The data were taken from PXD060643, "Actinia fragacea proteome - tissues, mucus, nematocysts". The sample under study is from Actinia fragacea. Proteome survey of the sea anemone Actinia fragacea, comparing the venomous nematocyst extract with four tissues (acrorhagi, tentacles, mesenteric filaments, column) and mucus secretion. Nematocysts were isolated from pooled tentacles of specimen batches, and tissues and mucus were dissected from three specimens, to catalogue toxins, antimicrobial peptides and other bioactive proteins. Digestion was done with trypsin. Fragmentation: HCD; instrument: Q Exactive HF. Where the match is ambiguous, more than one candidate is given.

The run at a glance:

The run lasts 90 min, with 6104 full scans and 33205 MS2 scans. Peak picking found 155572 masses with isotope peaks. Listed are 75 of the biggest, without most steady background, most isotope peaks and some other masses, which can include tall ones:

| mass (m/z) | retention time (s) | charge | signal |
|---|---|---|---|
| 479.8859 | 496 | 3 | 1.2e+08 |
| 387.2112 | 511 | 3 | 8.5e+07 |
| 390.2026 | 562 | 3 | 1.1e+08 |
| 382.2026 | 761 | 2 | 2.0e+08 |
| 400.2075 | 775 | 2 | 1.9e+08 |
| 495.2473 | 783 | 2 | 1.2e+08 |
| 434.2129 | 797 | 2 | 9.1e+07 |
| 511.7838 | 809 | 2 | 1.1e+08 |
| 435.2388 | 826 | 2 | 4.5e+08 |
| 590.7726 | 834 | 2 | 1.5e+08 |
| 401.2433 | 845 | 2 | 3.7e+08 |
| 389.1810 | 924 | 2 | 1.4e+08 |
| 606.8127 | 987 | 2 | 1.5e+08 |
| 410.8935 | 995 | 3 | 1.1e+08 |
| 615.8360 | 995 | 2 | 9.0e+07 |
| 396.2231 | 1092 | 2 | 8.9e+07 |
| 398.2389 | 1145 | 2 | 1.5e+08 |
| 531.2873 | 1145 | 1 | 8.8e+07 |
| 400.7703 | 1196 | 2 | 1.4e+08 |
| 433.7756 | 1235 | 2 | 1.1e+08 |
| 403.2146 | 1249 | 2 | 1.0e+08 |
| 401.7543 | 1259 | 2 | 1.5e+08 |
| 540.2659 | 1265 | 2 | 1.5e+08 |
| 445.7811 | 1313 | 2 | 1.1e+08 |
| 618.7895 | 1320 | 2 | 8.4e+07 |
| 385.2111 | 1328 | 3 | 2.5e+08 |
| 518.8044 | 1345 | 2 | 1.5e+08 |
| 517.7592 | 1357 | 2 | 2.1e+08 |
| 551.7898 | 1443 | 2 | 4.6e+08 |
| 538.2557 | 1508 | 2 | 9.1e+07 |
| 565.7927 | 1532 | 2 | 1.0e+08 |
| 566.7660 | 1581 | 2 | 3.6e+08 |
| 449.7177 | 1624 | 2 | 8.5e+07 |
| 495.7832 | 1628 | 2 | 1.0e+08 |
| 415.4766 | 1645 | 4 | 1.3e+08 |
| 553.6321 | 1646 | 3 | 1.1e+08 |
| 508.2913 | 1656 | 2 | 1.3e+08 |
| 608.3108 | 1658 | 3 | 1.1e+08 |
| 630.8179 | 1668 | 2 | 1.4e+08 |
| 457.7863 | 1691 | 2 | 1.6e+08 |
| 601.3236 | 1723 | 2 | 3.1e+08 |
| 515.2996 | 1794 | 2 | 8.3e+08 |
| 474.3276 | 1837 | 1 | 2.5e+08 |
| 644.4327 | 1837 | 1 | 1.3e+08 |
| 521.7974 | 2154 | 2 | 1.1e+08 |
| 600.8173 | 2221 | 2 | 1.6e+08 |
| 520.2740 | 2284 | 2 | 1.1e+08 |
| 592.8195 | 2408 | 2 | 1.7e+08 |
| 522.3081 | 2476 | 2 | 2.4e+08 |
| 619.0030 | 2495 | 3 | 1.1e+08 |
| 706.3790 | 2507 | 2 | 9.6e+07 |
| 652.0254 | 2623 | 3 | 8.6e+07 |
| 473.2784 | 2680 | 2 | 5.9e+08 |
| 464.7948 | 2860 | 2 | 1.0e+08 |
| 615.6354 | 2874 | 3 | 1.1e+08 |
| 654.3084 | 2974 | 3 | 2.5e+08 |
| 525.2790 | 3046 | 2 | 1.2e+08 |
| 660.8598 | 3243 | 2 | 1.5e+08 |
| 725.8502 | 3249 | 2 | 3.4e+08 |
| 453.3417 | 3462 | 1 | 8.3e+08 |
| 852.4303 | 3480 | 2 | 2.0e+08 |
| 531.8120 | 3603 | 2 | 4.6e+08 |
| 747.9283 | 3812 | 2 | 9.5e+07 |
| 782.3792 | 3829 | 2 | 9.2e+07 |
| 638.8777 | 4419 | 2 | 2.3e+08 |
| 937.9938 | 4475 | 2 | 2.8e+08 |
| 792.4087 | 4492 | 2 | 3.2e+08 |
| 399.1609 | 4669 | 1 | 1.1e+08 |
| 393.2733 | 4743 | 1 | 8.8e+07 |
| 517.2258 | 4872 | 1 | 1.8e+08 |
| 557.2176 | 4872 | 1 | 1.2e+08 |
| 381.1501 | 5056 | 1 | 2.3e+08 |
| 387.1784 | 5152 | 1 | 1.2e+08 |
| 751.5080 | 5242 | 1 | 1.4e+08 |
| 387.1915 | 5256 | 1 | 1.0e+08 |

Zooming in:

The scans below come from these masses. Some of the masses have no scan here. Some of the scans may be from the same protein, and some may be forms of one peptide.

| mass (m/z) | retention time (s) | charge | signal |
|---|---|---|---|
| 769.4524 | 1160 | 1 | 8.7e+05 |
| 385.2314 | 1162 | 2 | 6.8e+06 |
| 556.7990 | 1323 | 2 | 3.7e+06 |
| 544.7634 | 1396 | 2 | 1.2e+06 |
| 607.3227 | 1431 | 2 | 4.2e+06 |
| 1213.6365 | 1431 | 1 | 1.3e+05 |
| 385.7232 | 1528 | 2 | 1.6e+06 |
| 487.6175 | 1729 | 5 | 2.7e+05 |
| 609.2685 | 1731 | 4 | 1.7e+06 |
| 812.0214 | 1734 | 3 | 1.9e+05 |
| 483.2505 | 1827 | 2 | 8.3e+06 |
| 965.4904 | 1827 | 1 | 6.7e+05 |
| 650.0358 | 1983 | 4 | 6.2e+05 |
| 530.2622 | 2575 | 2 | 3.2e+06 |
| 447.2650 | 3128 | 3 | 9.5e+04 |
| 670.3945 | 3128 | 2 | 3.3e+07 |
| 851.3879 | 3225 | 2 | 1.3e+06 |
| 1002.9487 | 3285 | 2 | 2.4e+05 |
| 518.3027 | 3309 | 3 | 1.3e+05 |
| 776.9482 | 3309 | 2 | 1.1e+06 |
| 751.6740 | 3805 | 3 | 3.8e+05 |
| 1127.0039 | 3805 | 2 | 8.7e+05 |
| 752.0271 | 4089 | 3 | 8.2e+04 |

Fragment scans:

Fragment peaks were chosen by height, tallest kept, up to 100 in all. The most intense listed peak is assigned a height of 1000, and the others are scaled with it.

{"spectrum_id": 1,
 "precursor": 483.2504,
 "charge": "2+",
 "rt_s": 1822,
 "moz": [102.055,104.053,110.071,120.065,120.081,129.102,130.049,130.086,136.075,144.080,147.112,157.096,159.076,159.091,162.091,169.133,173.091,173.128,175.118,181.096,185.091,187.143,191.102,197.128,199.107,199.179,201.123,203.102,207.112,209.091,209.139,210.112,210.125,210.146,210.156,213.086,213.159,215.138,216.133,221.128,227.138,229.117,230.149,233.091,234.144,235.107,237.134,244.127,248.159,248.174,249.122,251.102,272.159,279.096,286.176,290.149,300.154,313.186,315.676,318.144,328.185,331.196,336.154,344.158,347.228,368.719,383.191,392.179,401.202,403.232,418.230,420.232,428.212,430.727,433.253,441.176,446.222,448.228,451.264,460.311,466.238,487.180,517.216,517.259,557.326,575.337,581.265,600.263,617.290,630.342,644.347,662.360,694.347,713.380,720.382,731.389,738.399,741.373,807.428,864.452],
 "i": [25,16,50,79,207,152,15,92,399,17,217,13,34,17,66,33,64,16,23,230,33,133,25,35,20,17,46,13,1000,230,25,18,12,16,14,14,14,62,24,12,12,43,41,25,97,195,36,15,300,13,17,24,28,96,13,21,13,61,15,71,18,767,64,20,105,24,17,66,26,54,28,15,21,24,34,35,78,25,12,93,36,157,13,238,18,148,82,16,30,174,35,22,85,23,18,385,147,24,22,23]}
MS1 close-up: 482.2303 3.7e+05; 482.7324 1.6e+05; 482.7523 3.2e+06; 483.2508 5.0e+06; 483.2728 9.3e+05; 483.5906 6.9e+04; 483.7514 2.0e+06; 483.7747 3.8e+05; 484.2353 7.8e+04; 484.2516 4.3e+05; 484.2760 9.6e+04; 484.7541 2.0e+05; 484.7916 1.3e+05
Peak identities: 147.112 (y1); 234.144 (y2); 331.196 (y3); 446.222 (y4); 517.259 (y5); 630.342 (y6); 315.676 (y6^2+); 731.389 (y7); 235.107 (b2); 336.154 (b3); 129.102 (y1-H2O); 130.086 (y1-NH3); 216.133 (y2-H2O); 313.186 (y3-H2O); 428.212 (y4-H2O); 713.380 (y7-H2O); 430.727 (y8-H2O^2+); 318.144 (b3-H2O); 617.290 (b6-H2O); 207.112 (a2); 157.096 (internal-PS-CO); 185.091 (internal-PS); 187.143 (internal-TL-CO); 197.128 (internal-TL-H2O); 213.086 (internal-N[Deamidated]P); 215.138 (internal-TL); 221.128 (internal-FT-CO); 249.122 (internal-FT); 286.176 (internal-TLA); 300.154 (internal-LAN[Deamidated]); 401.202 (internal-TLAN[Deamidated]); 120.081 (imm F)
Matches:
1. SFTLAN[Deamidated]PSK - 99%
Protein: Acidic mammalian chitinase-like (LOC116288316, A0A6P8HE76, Actinia tenebrosa)

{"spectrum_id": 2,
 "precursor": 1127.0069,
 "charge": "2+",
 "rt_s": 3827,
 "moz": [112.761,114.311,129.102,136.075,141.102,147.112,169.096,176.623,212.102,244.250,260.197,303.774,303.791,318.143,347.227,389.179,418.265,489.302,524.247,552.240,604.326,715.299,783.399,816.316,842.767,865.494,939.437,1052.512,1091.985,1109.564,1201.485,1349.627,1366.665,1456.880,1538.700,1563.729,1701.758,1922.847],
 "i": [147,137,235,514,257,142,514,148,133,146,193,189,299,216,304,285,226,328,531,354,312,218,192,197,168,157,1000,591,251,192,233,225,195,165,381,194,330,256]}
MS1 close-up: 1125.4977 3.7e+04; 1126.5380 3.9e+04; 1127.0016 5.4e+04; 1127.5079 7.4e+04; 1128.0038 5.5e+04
Peak identities: 147.112 (y1); 260.197 (y2); 347.227 (y3); 418.265 (y4); 489.302 (y5); 604.326 (y6); 939.437 (y9); 1052.512 (y10); 1366.665 (y12); 1538.700 (y14); 1701.758 (y15); 169.096 (b2); 389.179 (b4); 552.240 (b5); 715.299 (b6); 1201.485 (b10); 129.102 (y1-H2O); 1349.627 (y12-NH3); 141.102 (a2); 524.247 (a5); 318.143 (internal-PYG); 136.075 (imm Y)
Matches:
1. APYGYYGDQWIGYDDAASLK - 99%
Protein: Acidic mammalian chitinase-like (LOC116288316, A0A6P8HE76, Actinia tenebrosa)

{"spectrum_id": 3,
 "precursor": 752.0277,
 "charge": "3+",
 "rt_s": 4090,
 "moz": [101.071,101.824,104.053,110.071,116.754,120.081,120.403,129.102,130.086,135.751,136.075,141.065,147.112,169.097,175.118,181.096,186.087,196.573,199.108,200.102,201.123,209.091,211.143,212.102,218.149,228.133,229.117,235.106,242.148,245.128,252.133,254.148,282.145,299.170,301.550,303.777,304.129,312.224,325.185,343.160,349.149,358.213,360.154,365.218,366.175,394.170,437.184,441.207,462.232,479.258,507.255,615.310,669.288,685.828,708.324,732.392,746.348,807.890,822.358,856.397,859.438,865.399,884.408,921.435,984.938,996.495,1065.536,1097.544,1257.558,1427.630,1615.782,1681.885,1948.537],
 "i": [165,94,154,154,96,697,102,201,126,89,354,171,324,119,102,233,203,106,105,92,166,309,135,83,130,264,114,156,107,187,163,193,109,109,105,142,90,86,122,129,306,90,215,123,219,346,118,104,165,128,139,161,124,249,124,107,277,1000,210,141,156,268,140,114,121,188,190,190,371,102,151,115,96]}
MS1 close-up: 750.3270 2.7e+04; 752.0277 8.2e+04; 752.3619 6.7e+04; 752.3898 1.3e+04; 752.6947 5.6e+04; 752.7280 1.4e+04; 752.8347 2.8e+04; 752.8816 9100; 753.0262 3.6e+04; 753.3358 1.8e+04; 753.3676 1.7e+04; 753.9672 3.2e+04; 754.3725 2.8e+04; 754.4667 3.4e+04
Peak identities: 147.112 (y1); 218.149 (y2); 365.218 (y3); 615.310 (y5); 746.348 (y6); 859.438 (y7); 996.495 (y8); 1097.544 (y9); 1257.558 (y10); 685.828 (y11^2+); 807.890 (y13^2+); 865.399 (y14^2+); 884.408 (b8); 129.102 (y1-H2O); 130.086 (y1-NH3); 201.123 (y2-NH3); 856.397 (y14-H2O^2+); 209.091 (b2-H2O); 394.170 (b4-H2O); 507.255 (b5-H2O); 199.108 (a2); 169.097 (internal-PA); 186.087 (internal-AN); 228.133 (internal-NI); 229.117 (internal-ID); 235.106 (internal-SF); 245.128 (internal-PF); 299.170 (internal-ANI); 343.160 (internal-NID); 358.213 (internal-PFL); 360.154 (internal-DPF); 104.053 (imm M); 110.071 (imm H); 120.081 (imm F); 136.075 (imm Y)
Matches:
1. EPANIDPFLC[Carbamidomethyl]THIMYSFAK - 99%
Protein: Acidic mammalian chitinase-like (LOC116288316, A0A6P8HE76, Actinia tenebrosa)

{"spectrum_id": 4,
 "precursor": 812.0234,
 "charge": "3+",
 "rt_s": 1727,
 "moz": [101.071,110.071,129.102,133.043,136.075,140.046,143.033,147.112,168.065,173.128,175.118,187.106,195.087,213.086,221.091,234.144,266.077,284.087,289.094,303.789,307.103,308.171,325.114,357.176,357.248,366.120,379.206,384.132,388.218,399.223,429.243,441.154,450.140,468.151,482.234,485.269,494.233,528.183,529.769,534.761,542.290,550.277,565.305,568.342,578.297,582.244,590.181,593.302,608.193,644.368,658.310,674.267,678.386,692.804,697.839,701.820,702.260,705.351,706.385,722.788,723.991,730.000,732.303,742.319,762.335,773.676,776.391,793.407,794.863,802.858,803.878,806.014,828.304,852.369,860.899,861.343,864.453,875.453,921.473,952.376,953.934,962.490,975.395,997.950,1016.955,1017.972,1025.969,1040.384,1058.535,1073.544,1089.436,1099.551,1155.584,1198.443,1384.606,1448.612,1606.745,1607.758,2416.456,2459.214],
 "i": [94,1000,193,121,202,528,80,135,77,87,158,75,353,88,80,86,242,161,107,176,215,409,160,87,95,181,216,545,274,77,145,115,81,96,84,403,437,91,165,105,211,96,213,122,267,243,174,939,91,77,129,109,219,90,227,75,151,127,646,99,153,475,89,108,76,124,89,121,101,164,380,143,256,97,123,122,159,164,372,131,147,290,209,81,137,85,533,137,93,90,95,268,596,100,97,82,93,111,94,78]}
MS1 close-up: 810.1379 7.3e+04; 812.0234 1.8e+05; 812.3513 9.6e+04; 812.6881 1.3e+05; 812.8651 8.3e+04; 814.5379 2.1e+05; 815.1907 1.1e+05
Peak identities: 147.112 (y1); 234.144 (y2); 388.218 (y4); 485.269 (y5); 542.290 (y6); 705.351 (y7); 875.453 (y9); 962.490 (y10); 1099.551 (y11); 550.277 (y11^2+); 697.839 (y14^2+); 1606.745 (y16); 803.878 (y16^2+); 860.899 (y17^2+); 953.934 (y18^2+); 1025.969 (y20^2+); 730.000 (y21^3+); 773.676 (y22^3+); 384.132 (b3); 441.154 (b4); 528.183 (b5); 828.304 (b7); 1040.384 (b9); 1198.443 (b11); 975.395 (b18^2+); 129.102 (y1-H2O); 1016.955 (y20-H2O^2+); 366.120 (b3-H2O); 806.014 (p-H2O^3+); 110.071 (imm H); 136.075 (imm Y); 1607.758 (y16 13C)
Matches:
1. DMHGSWNPDTGHHSGLYGPPGSK - 99%
Protein: Acidic mammalian chitinase-like (LOC116288316, A0A6P8HE76, Actinia tenebrosa)

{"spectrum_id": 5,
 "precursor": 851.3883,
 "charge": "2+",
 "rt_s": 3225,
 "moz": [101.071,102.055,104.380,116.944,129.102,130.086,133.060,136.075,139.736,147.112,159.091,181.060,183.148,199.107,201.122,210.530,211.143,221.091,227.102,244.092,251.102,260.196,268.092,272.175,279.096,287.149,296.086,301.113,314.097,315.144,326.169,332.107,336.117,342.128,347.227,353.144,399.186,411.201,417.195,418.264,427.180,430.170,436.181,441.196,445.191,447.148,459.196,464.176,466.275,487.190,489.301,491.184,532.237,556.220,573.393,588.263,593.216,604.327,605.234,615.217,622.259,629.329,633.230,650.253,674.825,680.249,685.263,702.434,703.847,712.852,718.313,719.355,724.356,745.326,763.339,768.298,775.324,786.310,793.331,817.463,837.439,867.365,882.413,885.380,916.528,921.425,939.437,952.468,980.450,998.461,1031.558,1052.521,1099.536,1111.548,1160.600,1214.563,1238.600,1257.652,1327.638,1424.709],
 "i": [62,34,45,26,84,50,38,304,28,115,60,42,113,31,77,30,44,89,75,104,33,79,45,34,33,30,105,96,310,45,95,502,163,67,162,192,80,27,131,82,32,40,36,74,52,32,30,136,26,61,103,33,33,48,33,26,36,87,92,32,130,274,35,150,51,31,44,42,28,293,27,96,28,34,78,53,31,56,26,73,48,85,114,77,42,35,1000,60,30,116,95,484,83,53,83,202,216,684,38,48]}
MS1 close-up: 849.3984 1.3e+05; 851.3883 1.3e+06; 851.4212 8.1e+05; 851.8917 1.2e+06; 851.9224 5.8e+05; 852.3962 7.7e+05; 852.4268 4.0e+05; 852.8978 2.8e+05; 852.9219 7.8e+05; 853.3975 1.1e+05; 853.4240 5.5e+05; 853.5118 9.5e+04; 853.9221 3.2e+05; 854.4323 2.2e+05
Relative to scan 2, the neutral mass is about 551.24 Da lighter. Shared peaks include that scan's y1, y2, y3, y4, y5, y6, y9 and y10. Shifted by that mass: that scan's b10 to 650.253 (b5 here).
Peak identities: 147.112 (y1); 260.196 (y2); 347.227 (y3); 418.264 (y4); 489.301 (y5); 604.327 (y6); 719.355 (y7); 882.413 (y8); 939.437 (y9); 1052.521 (y10); 1238.600 (y11); 221.091 (b2); 336.117 (b3); 464.176 (b4); 650.253 (b5); 763.339 (b6); 129.102 (y1-H2O); 130.086 (y1-NH3); 921.425 (y9-H2O); 674.825 (y12-H2O^2+); 447.148 (b4-NH3); 633.230 (b5-NH3); 745.326 (b6-H2O); 436.181 (a4); 622.259 (a5); 301.113 (internal-GDQ); 430.170 (internal-DQW); 487.190 (internal-GDQW); 101.071 (imm Q); 136.075 (imm Y); 159.091 (imm W)
Matches:
1. YGDQWIGYDDAASLK - 99%
Protein: Acidic mammalian chitinase-like (LOC116288316, A0A6P8HE76, Actinia tenebrosa)

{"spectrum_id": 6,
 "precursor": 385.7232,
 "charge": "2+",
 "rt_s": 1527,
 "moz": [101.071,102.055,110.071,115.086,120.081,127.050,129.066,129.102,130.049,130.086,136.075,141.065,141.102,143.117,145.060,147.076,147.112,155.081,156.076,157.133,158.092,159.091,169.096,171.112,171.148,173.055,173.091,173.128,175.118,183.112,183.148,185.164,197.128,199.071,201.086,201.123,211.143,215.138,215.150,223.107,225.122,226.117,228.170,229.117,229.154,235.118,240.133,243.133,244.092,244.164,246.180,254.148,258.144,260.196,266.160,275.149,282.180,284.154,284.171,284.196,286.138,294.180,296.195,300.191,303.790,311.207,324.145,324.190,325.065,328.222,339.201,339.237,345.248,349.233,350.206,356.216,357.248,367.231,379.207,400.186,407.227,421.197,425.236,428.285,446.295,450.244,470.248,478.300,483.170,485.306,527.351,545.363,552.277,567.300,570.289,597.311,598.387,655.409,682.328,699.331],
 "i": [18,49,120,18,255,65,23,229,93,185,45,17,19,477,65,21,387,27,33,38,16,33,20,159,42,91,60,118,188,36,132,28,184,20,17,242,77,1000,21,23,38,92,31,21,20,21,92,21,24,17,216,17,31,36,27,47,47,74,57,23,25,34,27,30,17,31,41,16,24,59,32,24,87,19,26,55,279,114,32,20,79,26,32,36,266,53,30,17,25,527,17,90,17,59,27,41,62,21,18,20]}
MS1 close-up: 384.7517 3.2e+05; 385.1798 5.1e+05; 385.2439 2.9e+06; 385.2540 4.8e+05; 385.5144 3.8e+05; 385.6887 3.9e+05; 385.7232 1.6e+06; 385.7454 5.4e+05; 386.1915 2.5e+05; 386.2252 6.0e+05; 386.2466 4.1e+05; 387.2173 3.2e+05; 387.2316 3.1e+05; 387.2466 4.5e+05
Peak identities: 147.112 (y1); 260.196 (y2); 357.248 (y3); 428.285 (y4); 485.306 (y5); 598.387 (y6); 655.409 (y7); 173.055 (b2); 286.138 (b3); 129.102 (y1-H2O); 130.086 (y1-NH3); 339.237 (y3-H2O); 145.060 (a2); 258.144 (a3); 226.117 (internal-GAP); 282.180 (internal-API); 339.201 (internal-LGAP)
Matches:
1. N[Deamidated]GLGAPIK - 99%
Protein: Acidic mammalian chitinase-like (LOC116288316, A0A6P8HE76, Actinia tenebrosa)

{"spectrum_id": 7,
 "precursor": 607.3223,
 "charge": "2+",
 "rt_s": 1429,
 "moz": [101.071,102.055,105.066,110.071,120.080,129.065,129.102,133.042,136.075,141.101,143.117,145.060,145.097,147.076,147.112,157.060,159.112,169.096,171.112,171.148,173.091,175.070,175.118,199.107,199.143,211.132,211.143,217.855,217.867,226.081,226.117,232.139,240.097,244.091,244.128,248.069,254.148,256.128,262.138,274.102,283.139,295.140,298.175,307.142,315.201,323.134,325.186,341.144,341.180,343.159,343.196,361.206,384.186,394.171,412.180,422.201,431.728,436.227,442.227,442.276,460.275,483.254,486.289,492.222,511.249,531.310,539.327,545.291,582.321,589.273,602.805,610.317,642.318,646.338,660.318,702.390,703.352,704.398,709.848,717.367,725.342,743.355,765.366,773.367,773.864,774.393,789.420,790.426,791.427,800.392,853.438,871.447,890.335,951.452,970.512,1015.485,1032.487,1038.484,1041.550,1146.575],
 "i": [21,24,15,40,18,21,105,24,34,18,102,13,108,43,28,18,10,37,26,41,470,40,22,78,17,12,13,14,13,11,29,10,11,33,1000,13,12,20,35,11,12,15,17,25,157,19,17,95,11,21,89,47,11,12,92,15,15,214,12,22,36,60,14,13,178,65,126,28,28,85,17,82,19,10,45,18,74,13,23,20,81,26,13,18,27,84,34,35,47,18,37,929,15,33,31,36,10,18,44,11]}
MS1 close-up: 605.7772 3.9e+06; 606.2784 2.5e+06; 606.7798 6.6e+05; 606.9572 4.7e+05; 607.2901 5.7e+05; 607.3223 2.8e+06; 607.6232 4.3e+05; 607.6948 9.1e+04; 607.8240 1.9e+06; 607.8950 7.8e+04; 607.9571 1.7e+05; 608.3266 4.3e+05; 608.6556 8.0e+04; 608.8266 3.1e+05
Peak identities: 147.112 (y1); 262.138 (y2); 361.206 (y3); 460.275 (y4); 531.310 (y5); 646.338 (y6); 703.352 (y7); 774.393 (y8); 871.447 (y9); 436.227 (y9^2+); 970.512 (y10); 1041.550 (y11); 173.091 (b2); 244.128 (b3); 343.196 (b4); 853.438 (b10); 129.102 (y1-H2O); 226.117 (b3-H2O); 325.186 (b4-H2O); 145.097 (a2); 315.201 (a4); 101.071 (internal-AG-CO); 129.065 (internal-AG); 141.101 (internal-PA-CO); 143.117 (internal-AV-CO); 169.096 (internal-PA); 171.112 (internal-AV); 171.148 (internal-VV-CO); 199.143 (internal-VV); 244.091 (internal-AGD); 341.144 (internal-PAGD); 343.159 (internal-GDAV); 412.180 (internal-PAGDA); 511.249 (internal-PAGDAV)
Matches:
1. TAAVPAGDAVVDK - 99%
Protein: Acidic mammalian chitinase-like (LOC116288316, A0A6P8HE76, Actinia tenebrosa)

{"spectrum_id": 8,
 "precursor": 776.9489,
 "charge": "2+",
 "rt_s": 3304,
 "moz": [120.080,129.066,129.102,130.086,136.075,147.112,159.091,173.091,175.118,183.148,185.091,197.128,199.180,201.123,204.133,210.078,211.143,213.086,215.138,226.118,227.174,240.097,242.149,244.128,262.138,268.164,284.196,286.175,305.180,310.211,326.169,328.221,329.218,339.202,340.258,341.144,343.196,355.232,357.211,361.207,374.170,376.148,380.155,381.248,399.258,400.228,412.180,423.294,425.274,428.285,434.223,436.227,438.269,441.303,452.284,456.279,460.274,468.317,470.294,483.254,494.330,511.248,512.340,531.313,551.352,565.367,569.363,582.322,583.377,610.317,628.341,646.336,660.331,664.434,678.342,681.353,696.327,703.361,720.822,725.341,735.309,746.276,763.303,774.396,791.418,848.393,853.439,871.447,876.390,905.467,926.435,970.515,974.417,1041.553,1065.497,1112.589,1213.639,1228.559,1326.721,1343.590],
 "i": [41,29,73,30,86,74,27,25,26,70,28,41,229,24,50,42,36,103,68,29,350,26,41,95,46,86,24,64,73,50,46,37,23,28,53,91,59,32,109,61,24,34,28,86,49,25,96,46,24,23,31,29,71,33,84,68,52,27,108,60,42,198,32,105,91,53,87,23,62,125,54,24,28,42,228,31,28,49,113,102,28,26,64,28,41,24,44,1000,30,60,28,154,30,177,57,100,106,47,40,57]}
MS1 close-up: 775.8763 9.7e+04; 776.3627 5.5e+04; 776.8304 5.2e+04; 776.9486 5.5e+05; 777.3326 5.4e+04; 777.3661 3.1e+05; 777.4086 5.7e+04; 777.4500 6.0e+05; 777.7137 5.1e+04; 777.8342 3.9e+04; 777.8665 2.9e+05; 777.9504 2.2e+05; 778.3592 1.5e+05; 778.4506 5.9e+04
Compared with scan 7, this peptide measures about 339.25 Da heavier. The peaks in common include that scan's y5, y6, y7, y8, y9, y9^2+, y10 and y11. Shifted by that mass: that scan's b2 to 512.340 (b5 here), b3 to 583.377 (b6 here).
Peak identities: 147.112 (y1); 262.138 (y2); 361.207 (y3); 460.274 (y4); 531.313 (y5); 646.336 (y6); 703.361 (y7); 774.396 (y8); 871.447 (y9); 436.227 (y9^2+); 970.515 (y10); 1041.553 (y11); 1112.589 (y12); 1213.639 (y13); 1326.721 (y14); 227.174 (b2); 340.258 (b3); 441.303 (b4); 512.340 (b5); 583.377 (b6); 129.102 (y1-H2O); 130.086 (y1-NH3); 244.128 (y2-H2O); 343.196 (y3-H2O); 853.439 (y9-H2O); 423.294 (b4-H2O); 494.330 (b5-H2O); 565.367 (b6-H2O); 664.434 (b7-H2O); 199.180 (a2); 129.066 (internal-AG); 173.091 (internal-TA); 197.128 (internal-VP); 215.138 (internal-LT); 226.118 (internal-PAG); 242.149 (internal-AAV); 268.164 (internal-AVP); 286.175 (internal-LTA); 310.211 (internal-LLT-H2O); 328.221 (internal-LLT); 339.202 (internal-AAVP); 341.144 (internal-PAGD); 357.211 (internal-LTAA); 399.258 (internal-LLTA); 412.180 (internal-PAGDA); 511.248 (internal-PAGDAV)
Matches:
1. LLLTAAVPAGDAVVDK - 99%
Protein: Acidic mammalian chitinase-like (LOC116288316, A0A6P8HE76, Actinia tenebrosa)

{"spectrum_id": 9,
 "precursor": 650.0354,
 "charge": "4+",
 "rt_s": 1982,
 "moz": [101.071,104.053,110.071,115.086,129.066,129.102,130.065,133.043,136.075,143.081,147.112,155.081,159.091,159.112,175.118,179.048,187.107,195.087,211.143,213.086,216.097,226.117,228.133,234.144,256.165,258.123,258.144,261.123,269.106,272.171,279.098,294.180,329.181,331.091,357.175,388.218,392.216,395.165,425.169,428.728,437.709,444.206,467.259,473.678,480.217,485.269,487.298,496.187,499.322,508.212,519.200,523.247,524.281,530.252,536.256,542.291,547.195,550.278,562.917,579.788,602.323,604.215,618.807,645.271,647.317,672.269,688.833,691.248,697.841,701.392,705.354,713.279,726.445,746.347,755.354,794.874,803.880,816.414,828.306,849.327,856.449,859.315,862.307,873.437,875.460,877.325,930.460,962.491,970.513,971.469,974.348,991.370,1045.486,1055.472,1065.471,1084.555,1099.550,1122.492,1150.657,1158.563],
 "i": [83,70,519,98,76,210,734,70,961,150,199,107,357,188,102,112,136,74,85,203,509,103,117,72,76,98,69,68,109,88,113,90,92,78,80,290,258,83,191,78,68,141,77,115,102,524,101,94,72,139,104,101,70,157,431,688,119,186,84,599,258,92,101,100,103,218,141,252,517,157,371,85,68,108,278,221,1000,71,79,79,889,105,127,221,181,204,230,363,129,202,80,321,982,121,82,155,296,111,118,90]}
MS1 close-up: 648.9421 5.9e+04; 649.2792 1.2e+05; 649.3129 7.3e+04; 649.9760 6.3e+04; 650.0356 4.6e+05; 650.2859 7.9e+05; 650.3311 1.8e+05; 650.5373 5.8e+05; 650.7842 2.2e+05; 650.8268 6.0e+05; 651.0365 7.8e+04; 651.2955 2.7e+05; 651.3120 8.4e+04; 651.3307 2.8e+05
Relative to scan 4, the neutral mass is about 163.06 Da heavier. Shared peaks include scan 4's y6, y7, y9, y10, y11, y11^2+, y14^2+ and y16^2+. Shifted by that mass: scan 4's b3 to 547.195 (b4 here), b4 to 604.215 (b5 here), b5 to 691.248 (b6 here), b7 to 991.370 (b8 here).
Peak identities: 147.112 (y1); 234.144 (y2); 388.218 (y4); 485.269 (y5); 542.291 (y6); 705.354 (y7); 875.460 (y9); 962.491 (y10); 1099.550 (y11); 550.278 (y11^2+); 618.807 (y12^2+); 647.317 (y13^2+); 697.841 (y14^2+); 755.354 (y15^2+); 803.880 (y16^2+); 536.256 (y16^3+); 279.098 (b2); 547.195 (b4); 604.215 (b5); 691.248 (b6); 877.325 (b7); 991.370 (b8); 496.187 (b8^2+); 129.102 (y1-H2O); 467.259 (y5-H2O); 524.281 (y6-H2O); 688.833 (y14-H2O^2+); 746.347 (y15-H2O^2+); 794.874 (y16-H2O^2+); 859.315 (b7-H2O); 974.348 (b8-NH3); 519.200 (a4); 849.327 (a7); 155.081 (internal-GP); 195.087 (internal-HG); 213.086 (internal-PD); 258.144 (internal-SGL); 269.106 (internal-MH); 508.212 (internal-PDTGH); 645.271 (internal-PDTGHH); 104.053 (imm M); 110.071 (imm H); 136.075 (imm Y); 159.091 (imm W)
Matches:
1. YDMHGSWNPDTGHHSGLYGPPGSK - 99%
Protein: Acidic mammalian chitinase-like (LOC116288316, A0A6P8HE76, Actinia tenebrosa)

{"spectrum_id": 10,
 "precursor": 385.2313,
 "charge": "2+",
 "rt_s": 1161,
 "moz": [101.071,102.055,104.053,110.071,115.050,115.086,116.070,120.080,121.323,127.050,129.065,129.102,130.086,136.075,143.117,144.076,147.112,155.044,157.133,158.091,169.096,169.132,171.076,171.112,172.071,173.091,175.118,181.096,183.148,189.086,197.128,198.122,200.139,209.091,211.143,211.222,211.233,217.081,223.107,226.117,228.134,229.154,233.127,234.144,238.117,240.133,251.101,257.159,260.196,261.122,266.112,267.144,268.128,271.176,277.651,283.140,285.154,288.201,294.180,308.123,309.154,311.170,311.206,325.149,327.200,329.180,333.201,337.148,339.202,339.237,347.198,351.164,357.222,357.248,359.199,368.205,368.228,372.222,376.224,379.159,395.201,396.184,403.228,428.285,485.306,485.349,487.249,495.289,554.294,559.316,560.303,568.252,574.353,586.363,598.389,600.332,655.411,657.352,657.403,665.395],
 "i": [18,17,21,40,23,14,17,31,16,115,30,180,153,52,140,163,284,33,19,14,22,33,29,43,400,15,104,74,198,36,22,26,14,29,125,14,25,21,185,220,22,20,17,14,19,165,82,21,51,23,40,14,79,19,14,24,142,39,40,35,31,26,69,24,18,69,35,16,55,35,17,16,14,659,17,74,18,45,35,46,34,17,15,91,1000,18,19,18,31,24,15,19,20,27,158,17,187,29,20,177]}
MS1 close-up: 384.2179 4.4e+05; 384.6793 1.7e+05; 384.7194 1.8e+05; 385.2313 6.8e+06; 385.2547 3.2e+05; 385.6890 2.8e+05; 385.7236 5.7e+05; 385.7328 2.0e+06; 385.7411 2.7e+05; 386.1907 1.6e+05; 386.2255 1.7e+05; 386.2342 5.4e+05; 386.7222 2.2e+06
Relative to scan 6, this peptide measures about 0.98 Da lighter. Recurring here: scan 6's y1, y2, y3, y4, y5, y6 and y7. Shifted by that mass: scan 6's b2 to 172.071, b3 to 285.154.
Peak identities: 147.112 (y1); 260.196 (y2); 357.248 (y3); 428.285 (y4); 485.306 (y5); 598.389 (y6); 655.411 (y7); 172.071 (b2); 285.154 (b3); 129.102 (y1-H2O); 130.086 (y1-NH3); 339.237 (y3-H2O); 155.044 (b2-NH3); 267.144 (b3-H2O); 268.128 (b3-NH3); 325.149 (b4-NH3); 395.201 (b5-H2O); 396.184 (b5-NH3); 144.076 (a2); 257.159 (a3); 376.224 (p-H2O^2+); 101.071 (internal-GA-CO); 129.065 (internal-GA); 143.117 (internal-GL-CO); 169.096 (internal-AP); 171.112 (internal-GL); 183.148 (internal-PI-CO); 211.143 (internal-PI); 226.117 (internal-GAP); 228.134 (internal-GLG); 339.202 (internal-LGAP)
Matches:
1. NGLGAPIK - 99%
Protein: Acidic mammalian chitinase-like (LOC116288316, A0A6P8HE76, Actinia tenebrosa)

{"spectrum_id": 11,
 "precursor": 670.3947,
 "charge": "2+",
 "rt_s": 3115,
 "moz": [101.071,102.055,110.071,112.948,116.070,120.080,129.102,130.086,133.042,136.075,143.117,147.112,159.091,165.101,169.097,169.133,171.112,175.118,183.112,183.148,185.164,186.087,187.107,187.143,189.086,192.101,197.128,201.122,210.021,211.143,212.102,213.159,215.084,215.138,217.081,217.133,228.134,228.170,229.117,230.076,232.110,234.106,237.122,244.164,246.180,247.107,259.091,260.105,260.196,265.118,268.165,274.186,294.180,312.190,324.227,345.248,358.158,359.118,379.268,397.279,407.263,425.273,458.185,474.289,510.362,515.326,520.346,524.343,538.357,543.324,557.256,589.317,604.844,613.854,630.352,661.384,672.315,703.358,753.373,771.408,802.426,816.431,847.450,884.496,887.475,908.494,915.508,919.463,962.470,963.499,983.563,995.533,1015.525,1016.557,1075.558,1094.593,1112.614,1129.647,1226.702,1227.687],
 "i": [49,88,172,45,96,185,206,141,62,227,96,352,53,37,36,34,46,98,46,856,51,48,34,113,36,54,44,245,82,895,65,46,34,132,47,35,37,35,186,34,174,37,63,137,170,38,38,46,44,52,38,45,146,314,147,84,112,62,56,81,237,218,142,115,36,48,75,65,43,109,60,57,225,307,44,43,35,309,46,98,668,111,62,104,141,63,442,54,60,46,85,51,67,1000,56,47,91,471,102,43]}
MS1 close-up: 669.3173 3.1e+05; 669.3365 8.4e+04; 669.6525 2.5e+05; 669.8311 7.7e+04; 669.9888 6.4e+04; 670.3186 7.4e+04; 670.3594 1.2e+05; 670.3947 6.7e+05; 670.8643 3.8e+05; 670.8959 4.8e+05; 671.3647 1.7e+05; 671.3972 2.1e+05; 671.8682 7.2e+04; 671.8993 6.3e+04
Peak identities: 147.112 (y1); 246.180 (y2); 345.248 (y3); 474.289 (y4); 589.317 (y5); 703.358 (y6); 802.426 (y7); 915.508 (y8); 1016.557 (y9); 1129.647 (y10); 1226.702 (y11); 613.854 (y11^2+); 211.143 (b2); 324.227 (b3); 425.273 (b4); 538.357 (b5); 995.533 (b9); 129.102 (y1-H2O); 130.086 (y1-NH3); 228.170 (y2-H2O); 1112.614 (y10-NH3); 604.844 (y11-H2O^2+); 407.263 (b4-H2O); 520.346 (b5-H2O); 183.148 (a2); 397.279 (a4); 510.362 (a5); 661.384 (p-H2O^2+); 185.164 (internal-IV-CO); 187.143 (internal-LT-CO); 197.128 (internal-LT-H2O); 201.122 (internal-EV-CO); 213.159 (internal-IV); 215.138 (internal-LT); 229.117 (internal-EV); 230.076 (internal-ND); 294.180 (internal-PLT-H2O); 312.190 (internal-PLT); 359.118 (internal-NDE); 458.185 (internal-VNDE); 524.343 (internal-PLTIV); 102.055 (imm E)
Matches:
1. LPLTIVNDEVVK - 99%
Protein: Acidic mammalian chitinase-like (LOC116288316, A0A6P8HE76, Actinia tenebrosa)

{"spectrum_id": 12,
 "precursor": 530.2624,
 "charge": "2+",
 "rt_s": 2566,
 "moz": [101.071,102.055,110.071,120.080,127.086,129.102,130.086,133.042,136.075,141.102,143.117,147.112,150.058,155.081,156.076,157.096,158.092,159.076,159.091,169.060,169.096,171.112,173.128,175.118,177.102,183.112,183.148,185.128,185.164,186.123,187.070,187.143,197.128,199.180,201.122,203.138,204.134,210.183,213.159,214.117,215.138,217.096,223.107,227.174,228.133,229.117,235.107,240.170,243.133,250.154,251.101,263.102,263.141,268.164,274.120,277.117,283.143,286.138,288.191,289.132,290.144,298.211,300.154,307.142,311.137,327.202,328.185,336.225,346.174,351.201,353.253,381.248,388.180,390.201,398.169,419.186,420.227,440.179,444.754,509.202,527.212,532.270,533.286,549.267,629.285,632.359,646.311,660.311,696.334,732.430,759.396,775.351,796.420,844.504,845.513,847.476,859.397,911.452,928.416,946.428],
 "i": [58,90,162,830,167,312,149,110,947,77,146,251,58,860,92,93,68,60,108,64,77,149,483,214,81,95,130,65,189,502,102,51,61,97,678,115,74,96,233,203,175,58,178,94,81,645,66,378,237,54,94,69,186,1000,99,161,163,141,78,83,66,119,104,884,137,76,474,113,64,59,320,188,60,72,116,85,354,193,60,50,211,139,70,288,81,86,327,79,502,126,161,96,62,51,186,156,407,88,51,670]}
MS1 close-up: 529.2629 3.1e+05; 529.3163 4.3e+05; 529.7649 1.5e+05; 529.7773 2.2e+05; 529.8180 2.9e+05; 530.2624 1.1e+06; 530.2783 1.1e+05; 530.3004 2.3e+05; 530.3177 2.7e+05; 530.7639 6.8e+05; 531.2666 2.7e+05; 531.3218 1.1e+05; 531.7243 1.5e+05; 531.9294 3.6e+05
Peak identities: 147.112 (y1); 307.142 (y2); 420.227 (y3); 549.267 (y4); 696.334 (y5); 859.397 (y6); 946.428 (y7); 201.122 (b2); 129.102 (y1-H2O); 130.086 (y1-NH3); 289.132 (y2-H2O); 928.416 (y7-H2O); 183.112 (b2-H2O); 346.174 (b3-H2O); 173.128 (a2); 390.201 (internal-FEI); 398.169 (internal-SYF); 440.179 (internal-YFE); 527.212 (internal-SYFE); 102.055 (imm E); 120.080 (imm F); 133.042 (imm C(cam)); 136.075 (imm Y)
Matches:
1. ISYFEIC[Carbamidomethyl]K - 99%
Protein: Acidic mammalian chitinase-like (LOC116288316, A0A6P8HE76, Actinia tenebrosa)

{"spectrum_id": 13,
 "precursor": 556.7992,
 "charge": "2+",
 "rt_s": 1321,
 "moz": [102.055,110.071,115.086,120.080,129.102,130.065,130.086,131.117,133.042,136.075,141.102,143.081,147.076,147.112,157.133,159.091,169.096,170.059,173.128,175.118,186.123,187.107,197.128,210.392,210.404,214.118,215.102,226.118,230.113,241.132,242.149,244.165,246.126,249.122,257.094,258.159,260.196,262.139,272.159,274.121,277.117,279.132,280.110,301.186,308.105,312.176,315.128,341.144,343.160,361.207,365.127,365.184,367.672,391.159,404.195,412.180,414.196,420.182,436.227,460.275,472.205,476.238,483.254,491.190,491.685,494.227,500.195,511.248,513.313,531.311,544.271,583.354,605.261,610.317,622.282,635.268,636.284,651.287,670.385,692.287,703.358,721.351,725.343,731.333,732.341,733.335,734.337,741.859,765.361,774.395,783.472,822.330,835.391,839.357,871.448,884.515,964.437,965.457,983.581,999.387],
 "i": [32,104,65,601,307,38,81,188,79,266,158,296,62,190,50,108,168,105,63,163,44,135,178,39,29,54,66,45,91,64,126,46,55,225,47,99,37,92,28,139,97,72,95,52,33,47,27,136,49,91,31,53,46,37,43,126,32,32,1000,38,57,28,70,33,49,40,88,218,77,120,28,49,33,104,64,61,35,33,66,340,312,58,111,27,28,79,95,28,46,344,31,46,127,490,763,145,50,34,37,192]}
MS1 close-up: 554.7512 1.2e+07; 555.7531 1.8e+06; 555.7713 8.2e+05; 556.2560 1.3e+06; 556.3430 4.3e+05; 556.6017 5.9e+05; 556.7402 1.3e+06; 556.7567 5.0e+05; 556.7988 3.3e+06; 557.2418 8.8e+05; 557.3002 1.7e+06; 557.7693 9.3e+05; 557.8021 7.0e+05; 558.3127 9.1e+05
Relative to scan 7, this peptide measures about 101.05 Da lighter. Recurring here: that scan's y2, y3, y4, y5, y7, y8, y9 and y9^2+. Moved by the same mass: scan 7's b3 to 143.081 (b2 here), b4 to 242.149 (b3 here).
Peak identities: 147.112 (y1); 262.139 (y2); 361.207 (y3); 460.275 (y4); 531.311 (y5); 703.358 (y7); 774.395 (y8); 871.448 (y9); 436.227 (y9^2+); 143.081 (b2); 242.149 (b3); 129.102 (y1-H2O); 130.086 (y1-NH3); 115.086 (a2); 226.118 (internal-PAG); 315.128 (internal-AGDA); 341.144 (internal-PAGD); 343.160 (internal-GDAV); 412.180 (internal-PAGDA); 511.248 (internal-PAGDAV)
Matches:
1. AAVPAGDAVVDK - 99%
Protein: Acidic mammalian chitinase-like (LOC116288316, A0A6P8HE76, Actinia tenebrosa)

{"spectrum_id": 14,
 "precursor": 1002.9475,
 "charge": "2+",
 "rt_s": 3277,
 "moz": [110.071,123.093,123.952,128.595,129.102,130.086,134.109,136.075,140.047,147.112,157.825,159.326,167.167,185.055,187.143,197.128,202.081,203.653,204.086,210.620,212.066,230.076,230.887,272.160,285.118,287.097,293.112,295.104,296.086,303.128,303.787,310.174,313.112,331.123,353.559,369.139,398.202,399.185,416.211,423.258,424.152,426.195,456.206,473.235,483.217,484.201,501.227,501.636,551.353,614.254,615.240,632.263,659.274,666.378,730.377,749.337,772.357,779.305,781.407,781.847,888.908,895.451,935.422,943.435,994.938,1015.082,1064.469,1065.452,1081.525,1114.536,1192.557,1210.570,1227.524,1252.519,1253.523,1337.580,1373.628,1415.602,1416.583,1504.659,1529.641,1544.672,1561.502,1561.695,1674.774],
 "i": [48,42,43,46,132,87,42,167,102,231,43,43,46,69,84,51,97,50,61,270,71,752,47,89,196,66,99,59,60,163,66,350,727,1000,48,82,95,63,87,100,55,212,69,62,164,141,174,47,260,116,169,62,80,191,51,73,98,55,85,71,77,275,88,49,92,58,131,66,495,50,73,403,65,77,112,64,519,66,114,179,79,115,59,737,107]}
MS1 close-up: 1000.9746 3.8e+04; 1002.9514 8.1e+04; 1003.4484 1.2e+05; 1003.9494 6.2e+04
Peak identities: 147.112 (y1); 310.174 (y2); 423.258 (y3); 551.353 (y4); 666.378 (y5); 781.407 (y6); 895.451 (y7); 1081.525 (y8); 1210.570 (y9); 1373.628 (y10); 1504.659 (y11); 1561.695 (y12); 1674.774 (y13); 230.076 (b2); 331.123 (b3); 501.227 (b5); 632.263 (b6); 129.102 (y1-H2O); 130.086 (y1-NH3); 1192.557 (y9-H2O); 1544.672 (y12-NH3); 212.066 (b2-H2O); 313.112 (b3-H2O); 426.195 (b4-H2O); 483.217 (b5-H2O); 484.201 (b5-NH3); 614.254 (b6-H2O); 615.240 (b6-NH3); 202.081 (a2); 303.128 (a3); 473.235 (a5); 272.160 (internal-TLG); 293.112 (internal-YE); 424.152 (internal-MYE); 136.075 (imm Y)
Matches:
1. DNTLGMYEWNDDKLYK - 99%
Protein: Acidic mammalian chitinase-like (LOC116288316, A0A6P8HE76, Actinia tenebrosa)

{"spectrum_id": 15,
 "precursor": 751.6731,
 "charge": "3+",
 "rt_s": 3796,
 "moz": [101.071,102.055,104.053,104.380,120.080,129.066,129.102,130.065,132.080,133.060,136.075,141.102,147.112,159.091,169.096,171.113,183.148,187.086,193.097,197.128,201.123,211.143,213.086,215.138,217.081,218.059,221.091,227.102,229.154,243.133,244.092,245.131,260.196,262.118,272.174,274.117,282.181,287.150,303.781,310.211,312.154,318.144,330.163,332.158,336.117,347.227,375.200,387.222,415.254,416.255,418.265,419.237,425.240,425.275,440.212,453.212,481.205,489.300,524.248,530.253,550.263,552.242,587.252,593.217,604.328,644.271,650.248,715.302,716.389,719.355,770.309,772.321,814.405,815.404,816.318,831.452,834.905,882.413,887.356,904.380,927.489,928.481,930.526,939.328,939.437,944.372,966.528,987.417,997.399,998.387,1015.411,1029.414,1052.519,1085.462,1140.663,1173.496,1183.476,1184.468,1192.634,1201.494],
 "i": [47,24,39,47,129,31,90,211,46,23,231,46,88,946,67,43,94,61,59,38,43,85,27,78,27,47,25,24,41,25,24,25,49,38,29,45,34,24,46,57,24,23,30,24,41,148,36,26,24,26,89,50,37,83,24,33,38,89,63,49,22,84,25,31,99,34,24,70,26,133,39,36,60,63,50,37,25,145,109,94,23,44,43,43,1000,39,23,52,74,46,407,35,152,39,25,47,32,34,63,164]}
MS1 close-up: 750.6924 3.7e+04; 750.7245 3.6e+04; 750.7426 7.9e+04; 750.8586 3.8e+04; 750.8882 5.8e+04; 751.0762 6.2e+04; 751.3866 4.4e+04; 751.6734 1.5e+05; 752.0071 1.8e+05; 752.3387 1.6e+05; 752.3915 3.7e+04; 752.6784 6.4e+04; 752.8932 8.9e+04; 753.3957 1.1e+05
Same neutral mass as scan 2, in a different charge state. Shared peaks include scan 2's y1, y2, y3, y4, y5, y6, y9 and y10.
Peak identities: 147.112 (y1); 260.196 (y2); 347.227 (y3); 418.265 (y4); 489.300 (y5); 604.328 (y6); 719.355 (y7); 882.413 (y8); 939.437 (y9); 1052.519 (y10); 169.096 (b2); 332.158 (b3); 552.242 (b5); 715.302 (b6); 772.321 (b7); 887.356 (b8); 1015.411 (b9); 1201.494 (b10); 129.102 (y1-H2O); 201.123 (y4-NH3^2+); 997.399 (b9-H2O); 998.387 (b9-NH3); 1183.476 (b10-H2O); 1184.468 (b10-NH3); 141.102 (a2); 524.248 (a5); 987.417 (a9); 1173.496 (a10); 171.113 (internal-IG); 193.097 (internal-YG-CO); 221.091 (internal-YG); 244.092 (internal-DQ); 318.144 (internal-PYG); 336.117 (internal-YGD); 481.205 (internal-PYGY); 644.271 (internal-PYGYY); 101.071 (imm Q); 136.075 (imm Y); 159.091 (imm W)
Matches:
1. APYGYYGDQWIGYDDAASLK - 99%
Protein: Acidic mammalian chitinase-like (LOC116288316, A0A6P8HE76, Actinia tenebrosa)

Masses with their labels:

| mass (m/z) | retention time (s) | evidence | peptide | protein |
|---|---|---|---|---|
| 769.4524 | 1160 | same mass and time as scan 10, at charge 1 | NGLGAPIK | Acidic mammalian chitinase-like (A0A6P8HE76) |
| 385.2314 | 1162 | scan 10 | NGLGAPIK | Acidic mammalian chitinase-like (A0A6P8HE76) |
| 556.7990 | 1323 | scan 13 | AAVPAGDAVVDK | Acidic mammalian chitinase-like (A0A6P8HE76) |
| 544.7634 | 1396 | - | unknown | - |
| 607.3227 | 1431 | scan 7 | TAAVPAGDAVVDK | Acidic mammalian chitinase-like (A0A6P8HE76) |
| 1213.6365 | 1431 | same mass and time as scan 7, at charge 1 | TAAVPAGDAVVDK | Acidic mammalian chitinase-like (A0A6P8HE76) |
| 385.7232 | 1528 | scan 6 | N[Deamidated]GLGAPIK | Acidic mammalian chitinase-like (A0A6P8HE76) |
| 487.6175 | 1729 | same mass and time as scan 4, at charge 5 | DMHGSWNPDTGHHSGLYGPPGSK | Acidic mammalian chitinase-like (A0A6P8HE76) |
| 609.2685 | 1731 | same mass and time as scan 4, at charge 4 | DMHGSWNPDTGHHSGLYGPPGSK | Acidic mammalian chitinase-like (A0A6P8HE76) |
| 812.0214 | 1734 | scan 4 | DMHGSWNPDTGHHSGLYGPPGSK | Acidic mammalian chitinase-like (A0A6P8HE76) |
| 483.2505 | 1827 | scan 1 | SFTLAN[Deamidated]PSK | Acidic mammalian chitinase-like (A0A6P8HE76) |
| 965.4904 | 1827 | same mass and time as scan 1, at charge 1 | SFTLAN[Deamidated]PSK | Acidic mammalian chitinase-like (A0A6P8HE76) |
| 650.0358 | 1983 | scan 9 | YDMHGSWNPDTGHHSGLYGPPGSK | Acidic mammalian chitinase-like (A0A6P8HE76) |
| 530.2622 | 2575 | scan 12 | ISYFEIC[Carbamidomethyl]K | Acidic mammalian chitinase-like (A0A6P8HE76) |
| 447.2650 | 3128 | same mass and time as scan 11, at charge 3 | LPLTIVNDEVVK | Acidic mammalian chitinase-like (A0A6P8HE76) |
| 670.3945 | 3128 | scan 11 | LPLTIVNDEVVK | Acidic mammalian chitinase-like (A0A6P8HE76) |
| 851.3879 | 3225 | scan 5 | YGDQWIGYDDAASLK | Acidic mammalian chitinase-like (A0A6P8HE76) |
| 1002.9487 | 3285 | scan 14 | DNTLGMYEWNDDKLYK | Acidic mammalian chitinase-like (A0A6P8HE76) |
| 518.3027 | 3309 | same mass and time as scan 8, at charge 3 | LLLTAAVPAGDAVVDK | Acidic mammalian chitinase-like (A0A6P8HE76) |
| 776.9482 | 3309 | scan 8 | LLLTAAVPAGDAVVDK | Acidic mammalian chitinase-like (A0A6P8HE76) |
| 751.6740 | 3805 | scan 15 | APYGYYGDQWIGYDDAASLK | Acidic mammalian chitinase-like (A0A6P8HE76) |
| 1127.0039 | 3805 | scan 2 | APYGYYGDQWIGYDDAASLK | Acidic mammalian chitinase-like (A0A6P8HE76) |
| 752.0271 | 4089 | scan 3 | EPANIDPFLC[Carbamidomethyl]THIMYSFAK | Acidic mammalian chitinase-like (A0A6P8HE76) |

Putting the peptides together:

- Scans 1, 2, 3, 4, 5, 6, 7, 8, 9, 10, 11, 12, 13, 14 and 15: 13 peptides of Acidic mammalian chitinase-like (LOC116288316, A0A6P8HE76, Actinia tenebrosa). These scans cover residues 40-58, 62-77, 181-196, 215-238, 268-284 and 299-338 of its 428 residues.